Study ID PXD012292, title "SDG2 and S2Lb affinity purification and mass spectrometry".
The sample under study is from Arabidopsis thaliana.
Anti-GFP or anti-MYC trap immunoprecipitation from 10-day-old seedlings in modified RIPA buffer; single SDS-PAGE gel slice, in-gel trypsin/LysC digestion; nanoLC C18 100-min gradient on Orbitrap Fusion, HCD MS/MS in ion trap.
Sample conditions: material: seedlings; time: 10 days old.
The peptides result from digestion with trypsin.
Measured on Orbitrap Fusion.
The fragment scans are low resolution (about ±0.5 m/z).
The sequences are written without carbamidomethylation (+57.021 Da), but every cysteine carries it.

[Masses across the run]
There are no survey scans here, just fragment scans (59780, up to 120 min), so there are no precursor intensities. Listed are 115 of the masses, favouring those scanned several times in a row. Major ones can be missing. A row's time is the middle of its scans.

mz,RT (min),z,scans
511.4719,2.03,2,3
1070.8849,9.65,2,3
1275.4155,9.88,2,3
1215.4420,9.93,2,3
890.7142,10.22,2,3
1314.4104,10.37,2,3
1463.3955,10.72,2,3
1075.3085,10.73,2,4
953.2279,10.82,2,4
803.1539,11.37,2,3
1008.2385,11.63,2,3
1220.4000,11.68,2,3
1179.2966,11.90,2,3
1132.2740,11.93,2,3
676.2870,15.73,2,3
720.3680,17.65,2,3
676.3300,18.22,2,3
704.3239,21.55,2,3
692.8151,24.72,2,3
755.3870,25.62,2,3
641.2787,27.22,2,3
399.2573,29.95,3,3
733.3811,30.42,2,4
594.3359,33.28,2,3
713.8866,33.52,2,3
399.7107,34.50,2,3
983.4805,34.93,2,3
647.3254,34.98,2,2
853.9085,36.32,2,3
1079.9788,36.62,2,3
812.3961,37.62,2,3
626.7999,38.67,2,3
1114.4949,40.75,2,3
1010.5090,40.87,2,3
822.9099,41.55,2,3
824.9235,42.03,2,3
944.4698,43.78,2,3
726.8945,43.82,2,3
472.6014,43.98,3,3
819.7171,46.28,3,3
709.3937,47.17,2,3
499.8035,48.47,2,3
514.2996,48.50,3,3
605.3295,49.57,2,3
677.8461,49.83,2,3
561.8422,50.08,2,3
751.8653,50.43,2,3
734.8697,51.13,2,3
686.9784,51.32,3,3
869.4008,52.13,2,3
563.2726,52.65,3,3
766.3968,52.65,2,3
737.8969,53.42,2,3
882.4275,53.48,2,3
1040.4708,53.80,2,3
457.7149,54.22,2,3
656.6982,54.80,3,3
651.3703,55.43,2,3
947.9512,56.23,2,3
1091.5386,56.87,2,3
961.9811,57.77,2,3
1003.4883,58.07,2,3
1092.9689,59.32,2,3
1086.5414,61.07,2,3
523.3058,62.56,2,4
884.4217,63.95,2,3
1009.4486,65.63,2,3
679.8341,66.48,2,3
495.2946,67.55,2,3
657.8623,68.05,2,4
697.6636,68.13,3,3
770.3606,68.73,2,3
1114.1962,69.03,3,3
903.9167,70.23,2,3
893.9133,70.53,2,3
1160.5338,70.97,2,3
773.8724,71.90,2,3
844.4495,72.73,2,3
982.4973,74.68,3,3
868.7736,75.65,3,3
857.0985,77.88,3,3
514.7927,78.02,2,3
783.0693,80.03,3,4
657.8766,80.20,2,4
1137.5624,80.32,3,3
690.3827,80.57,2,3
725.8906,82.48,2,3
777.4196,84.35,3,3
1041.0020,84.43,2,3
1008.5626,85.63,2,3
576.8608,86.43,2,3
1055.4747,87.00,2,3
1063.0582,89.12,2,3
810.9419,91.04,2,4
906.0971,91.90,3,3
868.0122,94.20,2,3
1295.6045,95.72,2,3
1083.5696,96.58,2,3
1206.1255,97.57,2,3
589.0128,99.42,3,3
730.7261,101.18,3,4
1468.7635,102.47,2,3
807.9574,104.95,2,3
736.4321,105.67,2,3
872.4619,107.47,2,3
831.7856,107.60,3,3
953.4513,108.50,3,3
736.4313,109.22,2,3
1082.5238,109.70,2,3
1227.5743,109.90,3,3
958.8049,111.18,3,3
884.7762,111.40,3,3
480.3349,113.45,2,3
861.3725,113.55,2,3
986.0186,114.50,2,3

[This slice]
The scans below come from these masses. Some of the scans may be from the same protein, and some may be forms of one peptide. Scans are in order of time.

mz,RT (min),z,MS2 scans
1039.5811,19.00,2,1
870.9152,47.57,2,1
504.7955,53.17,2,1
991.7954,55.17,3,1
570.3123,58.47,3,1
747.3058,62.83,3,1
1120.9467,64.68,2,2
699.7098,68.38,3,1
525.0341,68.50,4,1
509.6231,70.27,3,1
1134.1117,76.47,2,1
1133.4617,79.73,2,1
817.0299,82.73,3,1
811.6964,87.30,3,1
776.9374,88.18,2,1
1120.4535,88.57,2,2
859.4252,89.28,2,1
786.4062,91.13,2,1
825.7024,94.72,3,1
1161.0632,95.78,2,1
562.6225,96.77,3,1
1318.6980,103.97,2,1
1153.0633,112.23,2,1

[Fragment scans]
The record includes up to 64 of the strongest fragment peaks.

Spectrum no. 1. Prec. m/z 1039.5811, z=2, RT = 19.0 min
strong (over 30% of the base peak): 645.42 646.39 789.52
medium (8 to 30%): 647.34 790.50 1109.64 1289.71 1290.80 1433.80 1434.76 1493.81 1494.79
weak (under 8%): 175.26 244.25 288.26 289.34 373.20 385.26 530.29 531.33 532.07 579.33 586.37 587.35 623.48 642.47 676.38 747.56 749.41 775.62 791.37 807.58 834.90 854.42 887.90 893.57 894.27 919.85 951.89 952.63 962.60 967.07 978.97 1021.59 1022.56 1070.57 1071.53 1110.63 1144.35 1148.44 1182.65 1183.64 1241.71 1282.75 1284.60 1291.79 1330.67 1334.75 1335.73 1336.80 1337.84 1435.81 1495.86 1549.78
Rank 1: unknown

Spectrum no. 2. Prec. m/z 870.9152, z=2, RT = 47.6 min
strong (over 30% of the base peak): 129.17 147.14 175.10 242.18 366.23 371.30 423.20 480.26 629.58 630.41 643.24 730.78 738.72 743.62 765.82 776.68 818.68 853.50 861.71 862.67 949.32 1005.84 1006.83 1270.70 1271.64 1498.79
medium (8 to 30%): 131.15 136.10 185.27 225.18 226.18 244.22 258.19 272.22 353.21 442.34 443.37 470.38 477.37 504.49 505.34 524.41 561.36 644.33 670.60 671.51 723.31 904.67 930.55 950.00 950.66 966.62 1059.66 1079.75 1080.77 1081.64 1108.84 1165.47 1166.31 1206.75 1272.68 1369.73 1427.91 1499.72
Rank 1: LQEVGSCLSLETM(+15.99)EK at M+1
ID confidence: 99%
Other candidates: none found
Annotated peaks: 129.17 -> y1-H2O, 147.14 -> y1, 225.18 -> b2-NH3, 242.18 -> b2, 258.19 -> y2-H2O, 353.21 -> b3-H2O, 371.30 -> b3, 423.20 -> y3, 442.34 -> a4, 470.38 -> b4, 524.41 -> y4, 853.50 -> y7, 861.71 -> precursor-H2O 2+, 966.62 -> y8, 1059.66 -> a10, 1270.70 -> y11, 1271.64 -> y11 M+1, 1369.73 -> y12, 1498.79 -> y13, 1499.72 -> y13 M+1

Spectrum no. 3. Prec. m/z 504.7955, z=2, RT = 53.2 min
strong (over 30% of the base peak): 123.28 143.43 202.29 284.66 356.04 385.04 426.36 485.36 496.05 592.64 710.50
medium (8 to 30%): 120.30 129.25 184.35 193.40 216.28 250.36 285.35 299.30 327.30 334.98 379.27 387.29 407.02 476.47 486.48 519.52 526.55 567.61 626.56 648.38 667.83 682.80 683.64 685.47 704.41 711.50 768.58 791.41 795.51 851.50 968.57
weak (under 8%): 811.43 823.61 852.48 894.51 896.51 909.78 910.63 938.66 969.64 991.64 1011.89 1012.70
Rank 1: KGIDPLTHK
ID confidence: 40%
Other candidates: KGIDPITHK (40%)
These differ only by I and L, which have the same mass.
Annotated peaks (top candidate): 129.25 -> y1-H2O, 299.30 -> b3, 356.04 -> y6 2+, 385.04 -> y3, 496.05 -> precursor-H2O 2+, 710.50 -> y6, 711.50 -> y6 M+1, 823.61 -> y7

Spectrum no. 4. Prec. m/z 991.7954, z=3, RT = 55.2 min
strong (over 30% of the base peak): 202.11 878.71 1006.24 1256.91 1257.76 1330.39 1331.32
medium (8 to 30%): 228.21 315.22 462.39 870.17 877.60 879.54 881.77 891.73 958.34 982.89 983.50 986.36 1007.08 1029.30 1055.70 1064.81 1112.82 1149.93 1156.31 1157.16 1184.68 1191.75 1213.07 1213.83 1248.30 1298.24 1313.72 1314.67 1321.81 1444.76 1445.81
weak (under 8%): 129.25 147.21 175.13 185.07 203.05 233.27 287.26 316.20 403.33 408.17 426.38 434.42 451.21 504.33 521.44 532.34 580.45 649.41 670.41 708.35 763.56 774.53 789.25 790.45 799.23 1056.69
Rank 1: SNIFSNSNVTM(+15.99)ADETEINLSEEEKQK
ID confidence: 99%
Other candidates: none found
Annotated peaks: 129.25 -> y1-H2O, 147.21 -> y1, 185.07 -> b2-NH3, 202.11 -> b2, 287.26 -> a3, 315.22 -> b3, 403.33 -> y3, 434.42 -> a4, 462.39 -> b4, 521.44 -> a5, 789.25 -> y13 2+, 870.17 -> b16-H2O 2+, 877.60 -> y7, 878.71 -> b16 2+, 983.50 -> b18-H2O 2+, 1006.24 -> y17 2+, 1055.70 -> y18 2+, 1064.81 -> b10, 1112.82 -> y19 2+, 1156.31 -> y20 2+, 1256.91 -> y22 2+, 1330.39 -> y23 2+

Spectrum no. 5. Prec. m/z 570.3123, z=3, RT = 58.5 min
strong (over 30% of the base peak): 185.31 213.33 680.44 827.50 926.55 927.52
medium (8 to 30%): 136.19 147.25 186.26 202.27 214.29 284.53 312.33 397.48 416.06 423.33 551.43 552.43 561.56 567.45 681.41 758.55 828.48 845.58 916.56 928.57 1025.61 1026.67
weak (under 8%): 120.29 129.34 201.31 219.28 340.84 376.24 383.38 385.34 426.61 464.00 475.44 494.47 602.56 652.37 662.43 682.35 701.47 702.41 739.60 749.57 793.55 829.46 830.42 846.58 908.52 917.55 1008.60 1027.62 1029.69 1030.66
Rank 1: HASAEAIIASGILEQAK
ID confidence: 99%
Other candidates: none found
Annotated peaks: 147.25 -> y1, 201.31 -> y2-NH3, 284.53 -> b6 2+, 340.84 -> b7 2+, 397.48 -> b8 2+, 423.33 -> y8 2+, 475.44 -> y4, 561.56 -> b12 2+, 567.45 -> b6, 662.43 -> b7-H2O, 680.44 -> b7, 681.41 -> b7 M+1, 701.47 -> y6, 758.55 -> y7, 793.55 -> b8, 845.58 -> y8, 916.56 -> y9, 917.55 -> y9 M+1, 1008.60 -> b11, 1029.69 -> y10, 1030.66 -> y10 M+1

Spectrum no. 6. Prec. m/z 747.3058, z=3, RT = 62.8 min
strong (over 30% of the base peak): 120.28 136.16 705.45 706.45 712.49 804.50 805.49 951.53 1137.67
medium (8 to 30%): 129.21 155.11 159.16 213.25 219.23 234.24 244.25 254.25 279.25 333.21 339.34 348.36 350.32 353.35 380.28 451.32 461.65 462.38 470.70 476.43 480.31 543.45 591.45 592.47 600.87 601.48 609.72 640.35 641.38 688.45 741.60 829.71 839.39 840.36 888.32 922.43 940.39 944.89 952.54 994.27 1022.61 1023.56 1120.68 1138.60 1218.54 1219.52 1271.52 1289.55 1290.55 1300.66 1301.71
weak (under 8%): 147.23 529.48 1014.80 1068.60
Rank 1: CGDFCQATYDAFVNDQNSK
ID confidence: 99%
Other candidates: none found
Annotated peaks: 120.28 -> immonium F, 129.21 -> y1-H2O, 136.16 -> immonium Y, 147.23 -> y1, 234.24 -> y2, 333.21 -> b3, 348.36 -> y3, 353.35 -> y6 2+, 476.43 -> y4, 480.31 -> b4, 543.45 -> b9-H2O 2+, 591.45 -> y5, 592.47 -> y5 M+1, 600.87 -> b10-H2O 2+, 609.72 -> b10 2+, 640.35 -> b5, 705.45 -> y6, 706.45 -> y6 M+1, 741.60 -> precursor-H2O 3+, 804.50 -> y7, 805.49 -> y7 M+1, 839.39 -> b7, 840.36 -> b7 M+1, 922.43 -> b8-H2O, 940.39 -> b8, 951.53 -> y8, 952.54 -> y8 M+1, 1022.61 -> y9, 1023.56 -> y9 M+1, 1137.67 -> y10, 1138.60 -> y10 M+1, 1218.54 -> b10, 1219.52 -> b10 M+1, 1271.52 -> b11-H2O, 1289.55 -> b11, 1290.55 -> b11 M+1, 1300.66 -> y11, 1301.71 -> y11 M+1

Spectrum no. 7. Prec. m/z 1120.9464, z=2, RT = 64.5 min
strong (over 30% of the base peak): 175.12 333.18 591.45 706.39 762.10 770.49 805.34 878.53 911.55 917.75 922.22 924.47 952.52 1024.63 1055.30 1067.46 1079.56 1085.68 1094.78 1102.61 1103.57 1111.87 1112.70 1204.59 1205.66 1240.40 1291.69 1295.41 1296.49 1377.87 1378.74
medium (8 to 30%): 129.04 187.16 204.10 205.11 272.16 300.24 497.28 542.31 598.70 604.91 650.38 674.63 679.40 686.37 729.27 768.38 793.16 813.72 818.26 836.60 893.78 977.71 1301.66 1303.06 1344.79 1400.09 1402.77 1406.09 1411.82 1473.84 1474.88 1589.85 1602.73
Rank 1: CGDFCQATYDAFVN(+0.98)DQNSK
ID confidence: 85%
Other candidates: CGDFCQATYDAFVNDQN(+0.98)SK (5%)
The site of the modification is ambiguous.
Annotated peaks (top candidate): 333.18 -> b3, 591.45 -> y5, 706.39 -> y6, 768.38 -> b6, 805.34 -> y7, 952.52 -> y8, 1111.87 -> precursor-H2O 2+, 1301.66 -> y11, 1402.77 -> y12, 1473.84 -> y13, 1474.88 -> y13 M+1

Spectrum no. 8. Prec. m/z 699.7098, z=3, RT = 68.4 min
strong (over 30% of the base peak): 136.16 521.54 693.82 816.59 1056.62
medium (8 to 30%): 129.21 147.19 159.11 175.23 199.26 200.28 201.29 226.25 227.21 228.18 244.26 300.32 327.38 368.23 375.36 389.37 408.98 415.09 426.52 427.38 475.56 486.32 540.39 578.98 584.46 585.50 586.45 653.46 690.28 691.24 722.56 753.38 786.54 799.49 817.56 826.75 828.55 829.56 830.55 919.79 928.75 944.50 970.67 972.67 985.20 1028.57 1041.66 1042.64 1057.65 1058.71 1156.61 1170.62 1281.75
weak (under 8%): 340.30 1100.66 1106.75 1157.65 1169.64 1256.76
Rank 1: KPFLVNELDPQYLLHDR
ID confidence: 99%
Other candidates: none found
Annotated peaks: 136.16 -> immonium Y, 175.23 -> y1, 226.25 -> b2, 327.38 -> y5 2+, 408.98 -> y6 2+, 415.09 -> b7 2+, 427.38 -> y3, 486.32 -> b4, 521.54 -> y8 2+, 540.39 -> y4, 578.98 -> y9 2+, 585.50 -> b5, 653.46 -> y5, 693.82 -> precursor-H2O 3+, 799.49 -> y6-NH3, 816.59 -> y6, 817.56 -> y6 M+1, 828.55 -> b7, 944.50 -> y7, 985.20 -> y16 2+, 1041.66 -> y8, 1042.64 -> y8 M+1, 1056.62 -> b9, 1057.65 -> b9 M+1, 1156.61 -> y9, 1157.65 -> y9 M+1, 1281.75 -> b11

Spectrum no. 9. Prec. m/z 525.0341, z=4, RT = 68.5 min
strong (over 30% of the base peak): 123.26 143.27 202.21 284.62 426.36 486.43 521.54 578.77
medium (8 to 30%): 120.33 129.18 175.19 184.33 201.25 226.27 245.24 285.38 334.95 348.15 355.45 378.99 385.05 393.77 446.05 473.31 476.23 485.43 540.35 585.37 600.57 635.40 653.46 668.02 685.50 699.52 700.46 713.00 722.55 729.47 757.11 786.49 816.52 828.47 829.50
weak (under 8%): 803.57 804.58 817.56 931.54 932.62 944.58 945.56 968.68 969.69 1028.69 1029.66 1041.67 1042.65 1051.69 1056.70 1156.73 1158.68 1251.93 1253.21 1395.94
The same neutral mass as scan 8, at another charge and at about the same time. Shared peaks include that scan's y4, y5, y6, y7, y8, y8 2+, y9 and y9 2+.
Rank 1: KPFLVNELDPQYLLHDR
ID confidence: 99%
Other candidates: none found
Annotated peaks: 120.33 -> immonium F, 175.19 -> y1, 226.27 -> b2, 348.15 -> y8 3+, 486.43 -> b4, 521.54 -> y8 2+, 540.35 -> y4, 578.77 -> y9 2+, 585.37 -> b5, 635.40 -> y10 2+ or y5-H2O, 653.46 -> y5, 699.52 -> b6, 757.11 -> y12 2+, 816.52 -> y6, 817.56 -> y6 M+1, 828.47 -> b7, 829.50 -> b7 M+1, 944.58 -> y7, 945.56 -> y7 M+1, 1028.69 -> a9, 1041.67 -> y8, 1042.65 -> y8 M+1, 1056.70 -> b9, 1156.73 -> y9

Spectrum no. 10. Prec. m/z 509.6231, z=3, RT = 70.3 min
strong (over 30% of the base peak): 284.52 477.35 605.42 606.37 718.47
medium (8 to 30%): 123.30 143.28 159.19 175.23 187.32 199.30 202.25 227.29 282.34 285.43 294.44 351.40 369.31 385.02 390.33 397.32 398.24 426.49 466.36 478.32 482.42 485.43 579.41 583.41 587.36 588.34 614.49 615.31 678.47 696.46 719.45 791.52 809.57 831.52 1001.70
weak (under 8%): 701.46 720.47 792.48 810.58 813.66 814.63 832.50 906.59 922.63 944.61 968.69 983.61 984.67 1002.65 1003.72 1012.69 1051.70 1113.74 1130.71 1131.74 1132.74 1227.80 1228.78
Rank 1: VSLPEGLLLQSQSR
ID confidence: 99%
Other candidates: none found
Annotated peaks: 159.19 -> a2, 175.23 -> y1, 187.32 -> b2, 199.30 -> b4 2+, 282.34 -> b3-H2O, 369.31 -> a4, 390.33 -> y3, 397.32 -> b4, 477.35 -> y4, 478.32 -> y4 M+1, 583.41 -> b6, 587.36 -> y5-H2O, 588.34 -> y5-NH3, 605.42 -> y5, 606.37 -> y5 M+1, 614.49 -> y11 2+, 678.47 -> b7-H2O, 696.46 -> b7, 701.46 -> y6-NH3, 718.47 -> y6, 719.45 -> y6 M+1, 791.52 -> b8-H2O, 792.48 -> b8-H2O M+1, 809.57 -> b8, 810.58 -> b8 M+1, 814.63 -> y7-NH3, 831.52 -> y7, 832.50 -> y7 M+1, 922.63 -> b9, 944.61 -> y8, 1001.70 -> y9, 1002.65 -> y9 M+1, 1130.71 -> y10, 1131.74 -> y10 M+1, 1227.80 -> y11, 1228.78 -> y11 M+1

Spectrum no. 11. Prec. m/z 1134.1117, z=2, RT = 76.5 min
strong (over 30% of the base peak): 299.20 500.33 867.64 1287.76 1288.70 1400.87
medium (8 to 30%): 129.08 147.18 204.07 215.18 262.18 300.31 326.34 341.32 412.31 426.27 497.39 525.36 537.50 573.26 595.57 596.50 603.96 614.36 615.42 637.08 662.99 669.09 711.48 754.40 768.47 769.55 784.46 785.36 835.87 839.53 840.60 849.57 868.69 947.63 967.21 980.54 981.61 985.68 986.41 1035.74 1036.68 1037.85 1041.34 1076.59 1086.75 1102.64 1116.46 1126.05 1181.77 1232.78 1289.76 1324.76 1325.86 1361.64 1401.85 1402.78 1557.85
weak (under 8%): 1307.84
Rank 1: VAQLLADGVIPNEYGINPQQK
ID confidence: 90%
Other candidates: none found
Annotated peaks: 147.18 -> y1, 299.20 -> b3, 412.31 -> b4, 497.39 -> a5, 500.33 -> y4, 525.36 -> b5, 596.50 -> b6, 614.36 -> y5, 615.42 -> y5 M+1, 711.48 -> b7, 768.47 -> b8, 769.55 -> b8 M+1, 784.46 -> y7, 839.53 -> a9, 849.57 -> b9-H2O, 867.64 -> b9, 868.69 -> b9 M+1, 947.63 -> y8, 980.54 -> b10, 1076.59 -> y9, 1287.76 -> y11, 1288.70 -> y11 M+1, 1400.87 -> y12, 1401.85 -> y12 M+1

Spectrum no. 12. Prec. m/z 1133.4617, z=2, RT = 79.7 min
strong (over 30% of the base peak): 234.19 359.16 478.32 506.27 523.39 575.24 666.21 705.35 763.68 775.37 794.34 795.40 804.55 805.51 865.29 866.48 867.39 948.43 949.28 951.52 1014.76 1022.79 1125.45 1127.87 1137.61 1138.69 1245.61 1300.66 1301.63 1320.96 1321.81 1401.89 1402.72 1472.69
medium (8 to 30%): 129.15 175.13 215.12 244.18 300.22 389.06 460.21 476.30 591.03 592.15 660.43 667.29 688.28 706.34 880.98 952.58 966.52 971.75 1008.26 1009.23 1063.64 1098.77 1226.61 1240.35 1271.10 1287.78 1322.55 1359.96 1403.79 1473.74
Relative to scan 6, this peptide measures about 26.01 Da heavier. Recurring here: scan 6's y2, y4, y6, y7, y8, y10 and y11. Moved by the same mass: scan 6's b3 to 359.16, b4 to 506.27, b5 to 666.21, b7 to 865.29, b8 to 966.52.
Rank 1: (+26.02)-CGDFCQATYDAFVNDQNSK
ID confidence: 85%
Other candidates: none found
Annotated peaks: 129.15 -> y1-H2O, 234.19 -> y2, 244.18 -> b2, 359.16 -> b3, 476.30 -> y4, 506.27 -> b4, 666.21 -> b5, 667.29 -> b5 M+1, 688.28 -> y6-NH3, 705.35 -> y6, 706.34 -> y6 M+1, 794.34 -> b6, 804.55 -> y7, 865.29 -> b7, 866.48 -> b7 M+1, 880.98 -> y15 2+, 948.43 -> b8-H2O, 949.28 -> b8-H2O M+1, 951.52 -> y8, 952.58 -> y8 M+1, 966.52 -> b8, 1137.61 -> y10, 1138.69 -> y10 M+1, 1226.61 -> b10-H2O, 1300.66 -> y11, 1301.63 -> y11 M+1, 1401.89 -> y12, 1402.72 -> y12 M+1, 1472.69 -> y13, 1473.74 -> y13 M+1

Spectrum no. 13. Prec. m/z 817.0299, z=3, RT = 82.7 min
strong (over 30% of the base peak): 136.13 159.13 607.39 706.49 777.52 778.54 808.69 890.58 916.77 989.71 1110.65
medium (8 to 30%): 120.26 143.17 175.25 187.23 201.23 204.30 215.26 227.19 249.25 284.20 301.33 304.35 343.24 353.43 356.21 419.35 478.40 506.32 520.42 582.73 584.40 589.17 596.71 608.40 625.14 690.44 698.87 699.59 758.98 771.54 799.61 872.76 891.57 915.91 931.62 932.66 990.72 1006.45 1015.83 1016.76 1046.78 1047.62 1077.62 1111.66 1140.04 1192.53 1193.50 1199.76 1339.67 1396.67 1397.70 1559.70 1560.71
Rank 1: DSW(+15.99)DRESNWFGYIAVTSDER
ID confidence: 55%
Other candidates: DSWDRESNW(+15.99)FGYIAVTSDER (5%)
The site of the modification is ambiguous.
Annotated peaks (top candidate): 120.26 -> immonium F, 136.13 -> immonium Y, 159.13 -> immonium W, 175.25 -> y1, 304.35 -> y2 or y5 2+, 419.35 -> y3, 506.32 -> y4, 520.42 -> b4, 607.39 -> y5, 608.40 -> y5 M+1, 698.87 -> b11 2+, 706.49 -> y6, 771.54 -> b12-H2O 2+, 777.52 -> y7, 778.54 -> y7 M+1, 872.76 -> b14 2+, 890.58 -> y8, 891.57 -> y8 M+1, 1006.45 -> b8, 1110.65 -> y10, 1111.66 -> y10 M+1, 1192.53 -> b9, 1193.50 -> b9 M+1, 1339.67 -> b10, 1396.67 -> b11, 1397.70 -> b11 M+1, 1559.70 -> b12, 1560.71 -> b12 M+1

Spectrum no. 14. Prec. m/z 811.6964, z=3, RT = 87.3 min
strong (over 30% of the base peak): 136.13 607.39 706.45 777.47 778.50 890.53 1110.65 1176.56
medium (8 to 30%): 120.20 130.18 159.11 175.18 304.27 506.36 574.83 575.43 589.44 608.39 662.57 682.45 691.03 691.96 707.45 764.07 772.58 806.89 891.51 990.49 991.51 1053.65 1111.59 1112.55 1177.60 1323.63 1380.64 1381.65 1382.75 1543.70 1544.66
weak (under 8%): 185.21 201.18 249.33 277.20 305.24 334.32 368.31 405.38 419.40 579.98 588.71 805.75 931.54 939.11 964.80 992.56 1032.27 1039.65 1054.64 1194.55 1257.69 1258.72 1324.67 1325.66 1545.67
Rank 1: DSWDRESNWFGYIAVTSDER
ID confidence: 99%
Other candidates: none found
Annotated peaks: 120.20 -> immonium F, 136.13 -> immonium Y, 159.11 -> immonium W, 175.18 -> y1, 185.21 -> b2-H2O, 304.27 -> y2, 419.40 -> y3, 506.36 -> y4, 588.71 -> b9 2+, 607.39 -> y5, 608.39 -> y5 M+1, 662.57 -> b10 2+, 691.03 -> b11 2+, 706.45 -> y6, 707.45 -> y6 M+1, 772.58 -> b12 2+, 777.47 -> y7, 778.50 -> y7 M+1, 805.75 -> precursor-H2O 3+, 890.53 -> y8, 891.51 -> y8 M+1, 964.80 -> b16 2+, 990.49 -> b8, 991.51 -> b8 M+1, 1053.65 -> y9, 1054.64 -> y9 M+1, 1110.65 -> y10, 1111.59 -> y10 M+1, 1176.56 -> b9, 1177.60 -> b9 M+1, 1257.69 -> y11, 1323.63 -> b10, 1324.67 -> b10 M+1, 1380.64 -> b11, 1381.65 -> b11 M+1, 1543.70 -> b12, 1544.66 -> b12 M+1

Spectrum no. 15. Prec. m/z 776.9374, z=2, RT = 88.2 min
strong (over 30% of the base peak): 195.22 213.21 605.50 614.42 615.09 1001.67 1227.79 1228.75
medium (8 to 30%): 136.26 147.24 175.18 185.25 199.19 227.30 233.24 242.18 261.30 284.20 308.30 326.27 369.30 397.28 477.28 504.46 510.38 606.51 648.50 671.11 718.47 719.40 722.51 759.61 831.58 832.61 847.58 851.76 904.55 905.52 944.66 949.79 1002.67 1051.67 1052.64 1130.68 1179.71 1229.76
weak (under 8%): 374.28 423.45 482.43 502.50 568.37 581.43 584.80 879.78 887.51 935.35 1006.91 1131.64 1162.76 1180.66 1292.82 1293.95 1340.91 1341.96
Against scan 10, this peptide measures about 26.01 Da heavier. Shared peaks include scan 10's y5, y6, y7, y8, y9, y10, y11 and y11 2+. Moved by the same mass: that scan's b2 to 213.21, b4 to 423.45, b7 to 722.51.
Rank 1: (+26.02)-VSLPEGLLLQSQSR
ID confidence: 80%
Other candidates: none found
Annotated peaks: 175.18 -> y1, 185.25 -> a2, 195.22 -> b2-H2O, 213.21 -> b2, 308.30 -> b3-H2O, 326.27 -> b3, 423.45 -> b4, 477.28 -> y4, 581.43 -> a6, 605.50 -> y5, 606.51 -> y5 M+1, 614.42 -> y11 2+, 671.11 -> y12 2+, 718.47 -> y6, 719.40 -> y6 M+1, 722.51 -> b7, 831.58 -> y7, 832.61 -> y7 M+1, 944.66 -> y8, 1001.67 -> y9, 1002.67 -> y9 M+1, 1130.68 -> y10, 1131.64 -> y10 M+1, 1227.79 -> y11, 1228.75 -> y11 M+1, 1340.91 -> y12, 1341.96 -> y12 M+1

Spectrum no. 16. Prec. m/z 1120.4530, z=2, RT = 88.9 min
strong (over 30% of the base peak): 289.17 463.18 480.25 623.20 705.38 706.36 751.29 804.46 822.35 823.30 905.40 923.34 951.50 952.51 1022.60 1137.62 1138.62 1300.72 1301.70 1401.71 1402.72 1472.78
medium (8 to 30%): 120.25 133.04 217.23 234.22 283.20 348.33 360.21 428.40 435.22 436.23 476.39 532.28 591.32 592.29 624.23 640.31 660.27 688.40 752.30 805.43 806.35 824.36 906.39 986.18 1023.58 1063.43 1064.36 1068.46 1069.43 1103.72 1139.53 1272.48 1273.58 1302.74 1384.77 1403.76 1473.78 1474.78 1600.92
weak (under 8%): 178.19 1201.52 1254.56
The same neutral mass as scan 6, at another charge, but 26 min later. Recurring here: scan 6's y4, y5, y6, y7, y8, y9, y10 and y11.
Rank 1: CGDFCQATYDAFVNDQNSK
ID confidence: 99%
Other candidates: none found
Annotated peaks: 120.25 -> immonium F, 133.04 -> a1, 217.23 -> y2-NH3, 234.22 -> y2, 348.33 -> y3, 476.39 -> y4, 480.25 -> b4, 591.32 -> y5, 592.29 -> y5 M+1, 640.31 -> b5, 688.40 -> y6-NH3, 705.38 -> y6, 706.36 -> y6 M+1, 751.29 -> b6-NH3, 752.30 -> b6-NH3 M+1, 804.46 -> y7, 805.43 -> y7 M+1, 822.35 -> b7-NH3, 823.30 -> b7-NH3 M+1, 923.34 -> b8-NH3, 951.50 -> y8, 952.51 -> y8 M+1, 1022.60 -> y9, 1023.58 -> y9 M+1, 1137.62 -> y10, 1138.62 -> y10 M+1, 1201.52 -> b10-NH3, 1272.48 -> b11-NH3, 1300.72 -> y11, 1301.70 -> y11 M+1, 1384.77 -> y12-NH3, 1401.71 -> y12, 1402.72 -> y12 M+1, 1472.78 -> y13, 1473.78 -> y13 M+1, 1600.92 -> y14

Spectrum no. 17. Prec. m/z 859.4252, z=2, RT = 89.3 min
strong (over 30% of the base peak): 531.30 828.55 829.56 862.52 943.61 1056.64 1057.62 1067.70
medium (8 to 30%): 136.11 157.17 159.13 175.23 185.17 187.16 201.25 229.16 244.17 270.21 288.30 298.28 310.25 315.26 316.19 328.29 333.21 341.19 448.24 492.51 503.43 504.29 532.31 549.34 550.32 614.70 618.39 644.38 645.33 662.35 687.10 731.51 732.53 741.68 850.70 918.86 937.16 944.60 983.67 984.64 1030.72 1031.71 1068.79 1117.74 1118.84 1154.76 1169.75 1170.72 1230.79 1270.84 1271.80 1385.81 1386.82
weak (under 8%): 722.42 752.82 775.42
Rank 1: NW(+31.99)DTILDPLDQSLR
ID confidence: 90%
Other candidates: none found
Annotated peaks: 157.17 -> y1-H2O, 175.23 -> y1, 270.21 -> y2-H2O, 288.30 -> y2, 315.26 -> b2-H2O, 333.21 -> b2, 448.24 -> b3, 503.43 -> y4, 531.30 -> b4-H2O, 549.34 -> b4, 550.32 -> b4 M+1, 618.39 -> y5, 644.38 -> b5-H2O, 662.35 -> b5, 731.51 -> y6, 775.42 -> b6, 828.55 -> y7, 829.56 -> y7 M+1, 850.70 -> precursor-H2O 2+, 862.52 -> a7, 943.61 -> y8, 944.60 -> y8 M+1, 1056.64 -> y9, 1057.62 -> y9 M+1, 1169.75 -> y10, 1170.72 -> y10 M+1, 1270.84 -> y11, 1271.80 -> y11 M+1, 1385.81 -> y12

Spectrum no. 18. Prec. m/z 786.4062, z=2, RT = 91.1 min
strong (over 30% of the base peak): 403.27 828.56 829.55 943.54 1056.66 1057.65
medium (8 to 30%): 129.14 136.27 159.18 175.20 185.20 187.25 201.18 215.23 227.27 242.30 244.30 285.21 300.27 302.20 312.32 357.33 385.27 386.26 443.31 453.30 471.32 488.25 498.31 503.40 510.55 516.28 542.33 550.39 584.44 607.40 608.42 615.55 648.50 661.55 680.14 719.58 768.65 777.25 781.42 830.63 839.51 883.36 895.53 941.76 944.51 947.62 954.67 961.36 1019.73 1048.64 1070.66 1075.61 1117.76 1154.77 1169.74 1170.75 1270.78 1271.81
Against scan 17, this peptide measures about 146.04 Da lighter. Recurring here: scan 17's y1, y4, y7, y8, y9, y10 and y11. Moved by the same mass: scan 17's b3 to 302.20 (b2 here), b4 to 403.27 (b3 here), b5 to 516.28 (b4 here).
Rank 1: WDTILDPLDQSLR
ID confidence: 99%
Other candidates: none found
Annotated peaks: 175.20 -> y1, 302.20 -> b2, 357.33 -> y3-H2O or y6-H2O 2+, 385.27 -> b3-H2O, 403.27 -> b3, 488.25 -> a4, 498.31 -> b4-H2O, 503.40 -> y4, 516.28 -> b4, 828.56 -> y7, 829.55 -> y7 M+1, 943.54 -> y8, 944.51 -> y8 M+1, 954.67 -> b8, 1056.66 -> y9, 1057.65 -> y9 M+1, 1169.74 -> y10, 1170.75 -> y10 M+1, 1270.78 -> y11

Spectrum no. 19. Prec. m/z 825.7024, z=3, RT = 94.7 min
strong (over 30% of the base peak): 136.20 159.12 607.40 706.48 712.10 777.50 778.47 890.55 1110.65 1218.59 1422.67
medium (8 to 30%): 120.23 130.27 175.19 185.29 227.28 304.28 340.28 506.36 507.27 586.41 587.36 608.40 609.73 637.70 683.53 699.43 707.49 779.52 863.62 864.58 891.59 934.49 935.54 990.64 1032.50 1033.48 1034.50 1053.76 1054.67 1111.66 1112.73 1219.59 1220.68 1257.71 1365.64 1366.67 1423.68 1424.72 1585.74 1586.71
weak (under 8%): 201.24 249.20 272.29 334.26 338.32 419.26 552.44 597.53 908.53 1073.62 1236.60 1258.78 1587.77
Rank 1: none found

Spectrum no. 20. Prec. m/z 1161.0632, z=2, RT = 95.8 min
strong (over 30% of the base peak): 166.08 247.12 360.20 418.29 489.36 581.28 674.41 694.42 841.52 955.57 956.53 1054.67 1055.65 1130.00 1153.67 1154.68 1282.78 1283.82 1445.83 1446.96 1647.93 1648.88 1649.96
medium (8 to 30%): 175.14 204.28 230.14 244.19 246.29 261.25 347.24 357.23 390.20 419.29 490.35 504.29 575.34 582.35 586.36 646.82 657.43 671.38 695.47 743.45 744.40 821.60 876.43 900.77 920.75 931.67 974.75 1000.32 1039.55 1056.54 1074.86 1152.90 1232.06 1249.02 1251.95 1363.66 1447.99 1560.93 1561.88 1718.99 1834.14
Rank 1: VM(+15.99)LENASDYEVVNFLYATAR
ID confidence: 99%
Other candidates: none found
Annotated peaks: 175.14 -> y1, 230.14 -> b2-NH3, 246.29 -> y2, 247.12 -> b2, 347.24 -> y3, 360.20 -> b3, 418.29 -> y4, 419.29 -> y4 M+1, 489.36 -> b4, 575.34 -> a5, 581.28 -> y5, 582.35 -> y5 M+1, 586.36 -> b5-NH3, 657.43 -> b6-NH3, 674.41 -> b6, 694.42 -> y6, 695.47 -> y6 M+1, 743.45 -> b7-H2O, 744.40 -> b7-NH3, 841.52 -> y7, 876.43 -> b8, 955.57 -> y8, 956.53 -> y8 M+1, 1039.55 -> b9, 1054.67 -> y9, 1055.65 -> y9 M+1, 1152.90 -> precursor-NH3 2+, 1153.67 -> y10, 1154.68 -> y10 M+1, 1282.78 -> y11, 1283.82 -> y11 M+1, 1445.83 -> y12, 1560.93 -> y13, 1561.88 -> y13 M+1, 1647.93 -> y14, 1648.88 -> y14 M+1, 1718.99 -> y15

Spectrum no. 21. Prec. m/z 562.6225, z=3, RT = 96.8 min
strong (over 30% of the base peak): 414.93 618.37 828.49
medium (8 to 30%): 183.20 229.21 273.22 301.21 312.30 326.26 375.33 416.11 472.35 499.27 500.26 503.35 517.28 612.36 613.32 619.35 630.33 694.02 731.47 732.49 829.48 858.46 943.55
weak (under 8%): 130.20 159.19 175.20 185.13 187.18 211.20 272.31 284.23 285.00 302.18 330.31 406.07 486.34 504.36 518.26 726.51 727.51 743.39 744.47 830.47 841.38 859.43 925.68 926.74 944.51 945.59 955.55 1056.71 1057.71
Relative to scan 17, this peptide measures about 31.99 Da lighter. Recurring here: that scan's y1, y4, y5, y6, y7, y8 and y9. Shifted by that mass: that scan's b2 to 301.21, b4 to 517.28, b5 to 630.33, b6 to 743.39.
Rank 1: NWDTILDPLDQSLR
ID confidence: 99%
Other candidates: none found
Annotated peaks: 159.19 -> immonium W, 175.20 -> y1, 273.22 -> a2, 284.23 -> b2-NH3, 301.21 -> b2, 375.33 -> y3, 414.93 -> y7 2+, 472.35 -> y8 2+, 486.34 -> y4-NH3, 499.27 -> b4-H2O, 503.35 -> y4, 504.36 -> y4 M+1, 517.28 -> b4, 518.26 -> b4 M+1, 612.36 -> b5-H2O, 618.37 -> y5, 619.35 -> y5 M+1, 630.33 -> b5, 731.47 -> y6, 732.49 -> y6 M+1, 743.39 -> b6, 828.49 -> y7, 829.48 -> y7 M+1, 841.38 -> b7-NH3, 858.46 -> b7, 859.43 -> b7 M+1, 943.55 -> y8, 944.51 -> y8 M+1, 955.55 -> b8, 1056.71 -> y9, 1057.71 -> y9 M+1

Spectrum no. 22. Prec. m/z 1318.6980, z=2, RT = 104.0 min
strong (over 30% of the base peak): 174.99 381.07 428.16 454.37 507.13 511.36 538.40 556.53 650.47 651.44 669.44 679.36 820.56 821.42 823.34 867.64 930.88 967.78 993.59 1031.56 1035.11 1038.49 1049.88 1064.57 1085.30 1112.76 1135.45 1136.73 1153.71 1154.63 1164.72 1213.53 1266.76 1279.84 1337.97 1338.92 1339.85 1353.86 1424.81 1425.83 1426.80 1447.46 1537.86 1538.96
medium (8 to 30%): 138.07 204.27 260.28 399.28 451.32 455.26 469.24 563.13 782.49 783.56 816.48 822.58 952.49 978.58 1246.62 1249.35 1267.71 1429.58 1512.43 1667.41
Rank 1: SATINSILGNQIASIDAFGLSTTSVR
ID confidence: 90%
Other candidates: none found
Annotated peaks: 260.28 -> b3, 469.24 -> b5-H2O, 650.47 -> y6, 669.44 -> b7-H2O, 782.49 -> b8-H2O, 783.56 -> b8-NH3, 820.56 -> y8, 821.42 -> y8 M+1, 967.78 -> y9, 1153.71 -> y11, 1154.63 -> y11 M+1, 1266.76 -> y12, 1267.71 -> y12 M+1, 1353.86 -> y13, 1424.81 -> y14, 1425.83 -> y14 M+1, 1537.86 -> y15

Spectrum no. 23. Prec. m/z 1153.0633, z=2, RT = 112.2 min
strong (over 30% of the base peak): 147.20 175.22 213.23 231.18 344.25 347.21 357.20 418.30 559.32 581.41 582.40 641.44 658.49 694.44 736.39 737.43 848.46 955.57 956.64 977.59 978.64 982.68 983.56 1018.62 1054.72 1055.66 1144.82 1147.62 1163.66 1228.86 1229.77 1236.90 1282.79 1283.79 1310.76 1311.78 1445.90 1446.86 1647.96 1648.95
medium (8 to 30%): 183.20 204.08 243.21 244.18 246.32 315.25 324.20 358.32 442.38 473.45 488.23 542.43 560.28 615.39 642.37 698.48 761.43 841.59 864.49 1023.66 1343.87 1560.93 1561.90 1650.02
Compared with scan 20, the neutral mass is about 16.00 Da lighter. Recurring here: that scan's y6, y7, y8, y9, y11, y12, y13 and y14. Moved by the same mass: that scan's b2 to 231.18, b3 to 344.25, b4 to 473.45, b6 to 658.49, b9 to 1023.66.
Rank 1: VMLENASDYEVVNFLYATAR
ID confidence: 99%
Other candidates: none found
Annotated peaks: 175.22 -> y1, 213.23 -> b2-H2O, 231.18 -> b2, 246.32 -> y2, 344.25 -> b3, 347.21 -> y3, 418.30 -> y4, 473.45 -> b4, 581.41 -> y5, 658.49 -> b6, 694.44 -> y6, 841.59 -> y7, 955.57 -> y8, 956.64 -> y8 M+1, 1023.66 -> b9, 1054.72 -> y9, 1055.66 -> y9 M+1, 1282.79 -> y11, 1283.79 -> y11 M+1, 1445.90 -> y12, 1560.93 -> y13, 1561.90 -> y13 M+1, 1647.96 -> y14, 1648.95 -> y14 M+1

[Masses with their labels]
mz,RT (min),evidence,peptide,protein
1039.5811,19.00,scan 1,not assigned,-
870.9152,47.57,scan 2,LQEVGSCLSLETM(+15.99)EK at M+1,VIP1
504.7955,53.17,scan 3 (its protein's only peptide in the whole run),KGIDPLTHK (only a guess),"MYB122, if the peptide is right (rests on one peptide)"
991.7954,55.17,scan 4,SNIFSNSNVTM(+15.99)ADETEINLSEEEKQK,TOC159
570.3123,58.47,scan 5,HASAEAIIASGILEQAK,T26I12.40
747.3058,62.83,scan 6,CGDFCQATYDAFVNDQNSK,At2g42690
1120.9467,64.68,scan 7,CGDFCQATYDAFVN(+0.98)DQNSK (site uncertain),At2g42690
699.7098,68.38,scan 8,KPFLVNELDPQYLLHDR,VIP1 (or a close relative)
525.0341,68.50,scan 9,KPFLVNELDPQYLLHDR,VIP1 (or a close relative)
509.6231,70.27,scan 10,VSLPEGLLLQSQSR,At2g42690
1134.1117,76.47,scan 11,VAQLLADGVIPNEYGINPQQK,VIP1 (or a close relative)
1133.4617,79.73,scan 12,(+26.02)-CGDFCQATYDAFVNDQNSK,At2g42690
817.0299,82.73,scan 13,DSW(+15.99)DRESNWFGYIAVTSDER (uncertain),"At2g42690, if the peptide is right"
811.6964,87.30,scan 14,DSWDRESNWFGYIAVTSDER,At2g42690
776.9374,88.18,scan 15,(+26.02)-VSLPEGLLLQSQSR (uncertain),"At2g42690, if the peptide is right"
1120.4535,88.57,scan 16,CGDFCQATYDAFVNDQNSK,At2g42690
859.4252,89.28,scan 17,NW(+31.99)DTILDPLDQSLR,At2g42690
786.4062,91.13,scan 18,WDTILDPLDQSLR,At2g42690
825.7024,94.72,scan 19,not assigned,-
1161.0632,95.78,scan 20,VM(+15.99)LENASDYEVVNFLYATAR,At2g42690
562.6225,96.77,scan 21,NWDTILDPLDQSLR,At2g42690
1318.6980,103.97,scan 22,SATINSILGNQIASIDAFGLSTTSVR,TOC159
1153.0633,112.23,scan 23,VMLENASDYEVVNFLYATAR,At2g42690

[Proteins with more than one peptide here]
- Scans 2, 8, 9 and 11: 3 peptides of Inositol hexakisphosphate and diphosphoinositol-pentakisphosphate kinase VIP1 (VIP1, F4J8C6). These scans cover residues 88-104, 756-776 and 985-999 of its 1050 residues. 2 of the peptides could also come from a close relative.
- Scans 4 and 22: 2 peptides of Translocase of chloroplast 159, chloroplastic (TOC159, O81283). These scans cover residues 761-786 and 869-894 of its 1503 residues.
- Scans 6, 7, 10, 12, 14, 16, 17, 18, 20, 21 and 23: 6 peptides of Phospholipase A1-IIdelta (At2g42690, Q9SJI7). These scans cover residues 16-29, 35-53 and 69-122 of its 412 residues. Scans 13 and 15 may belong here too.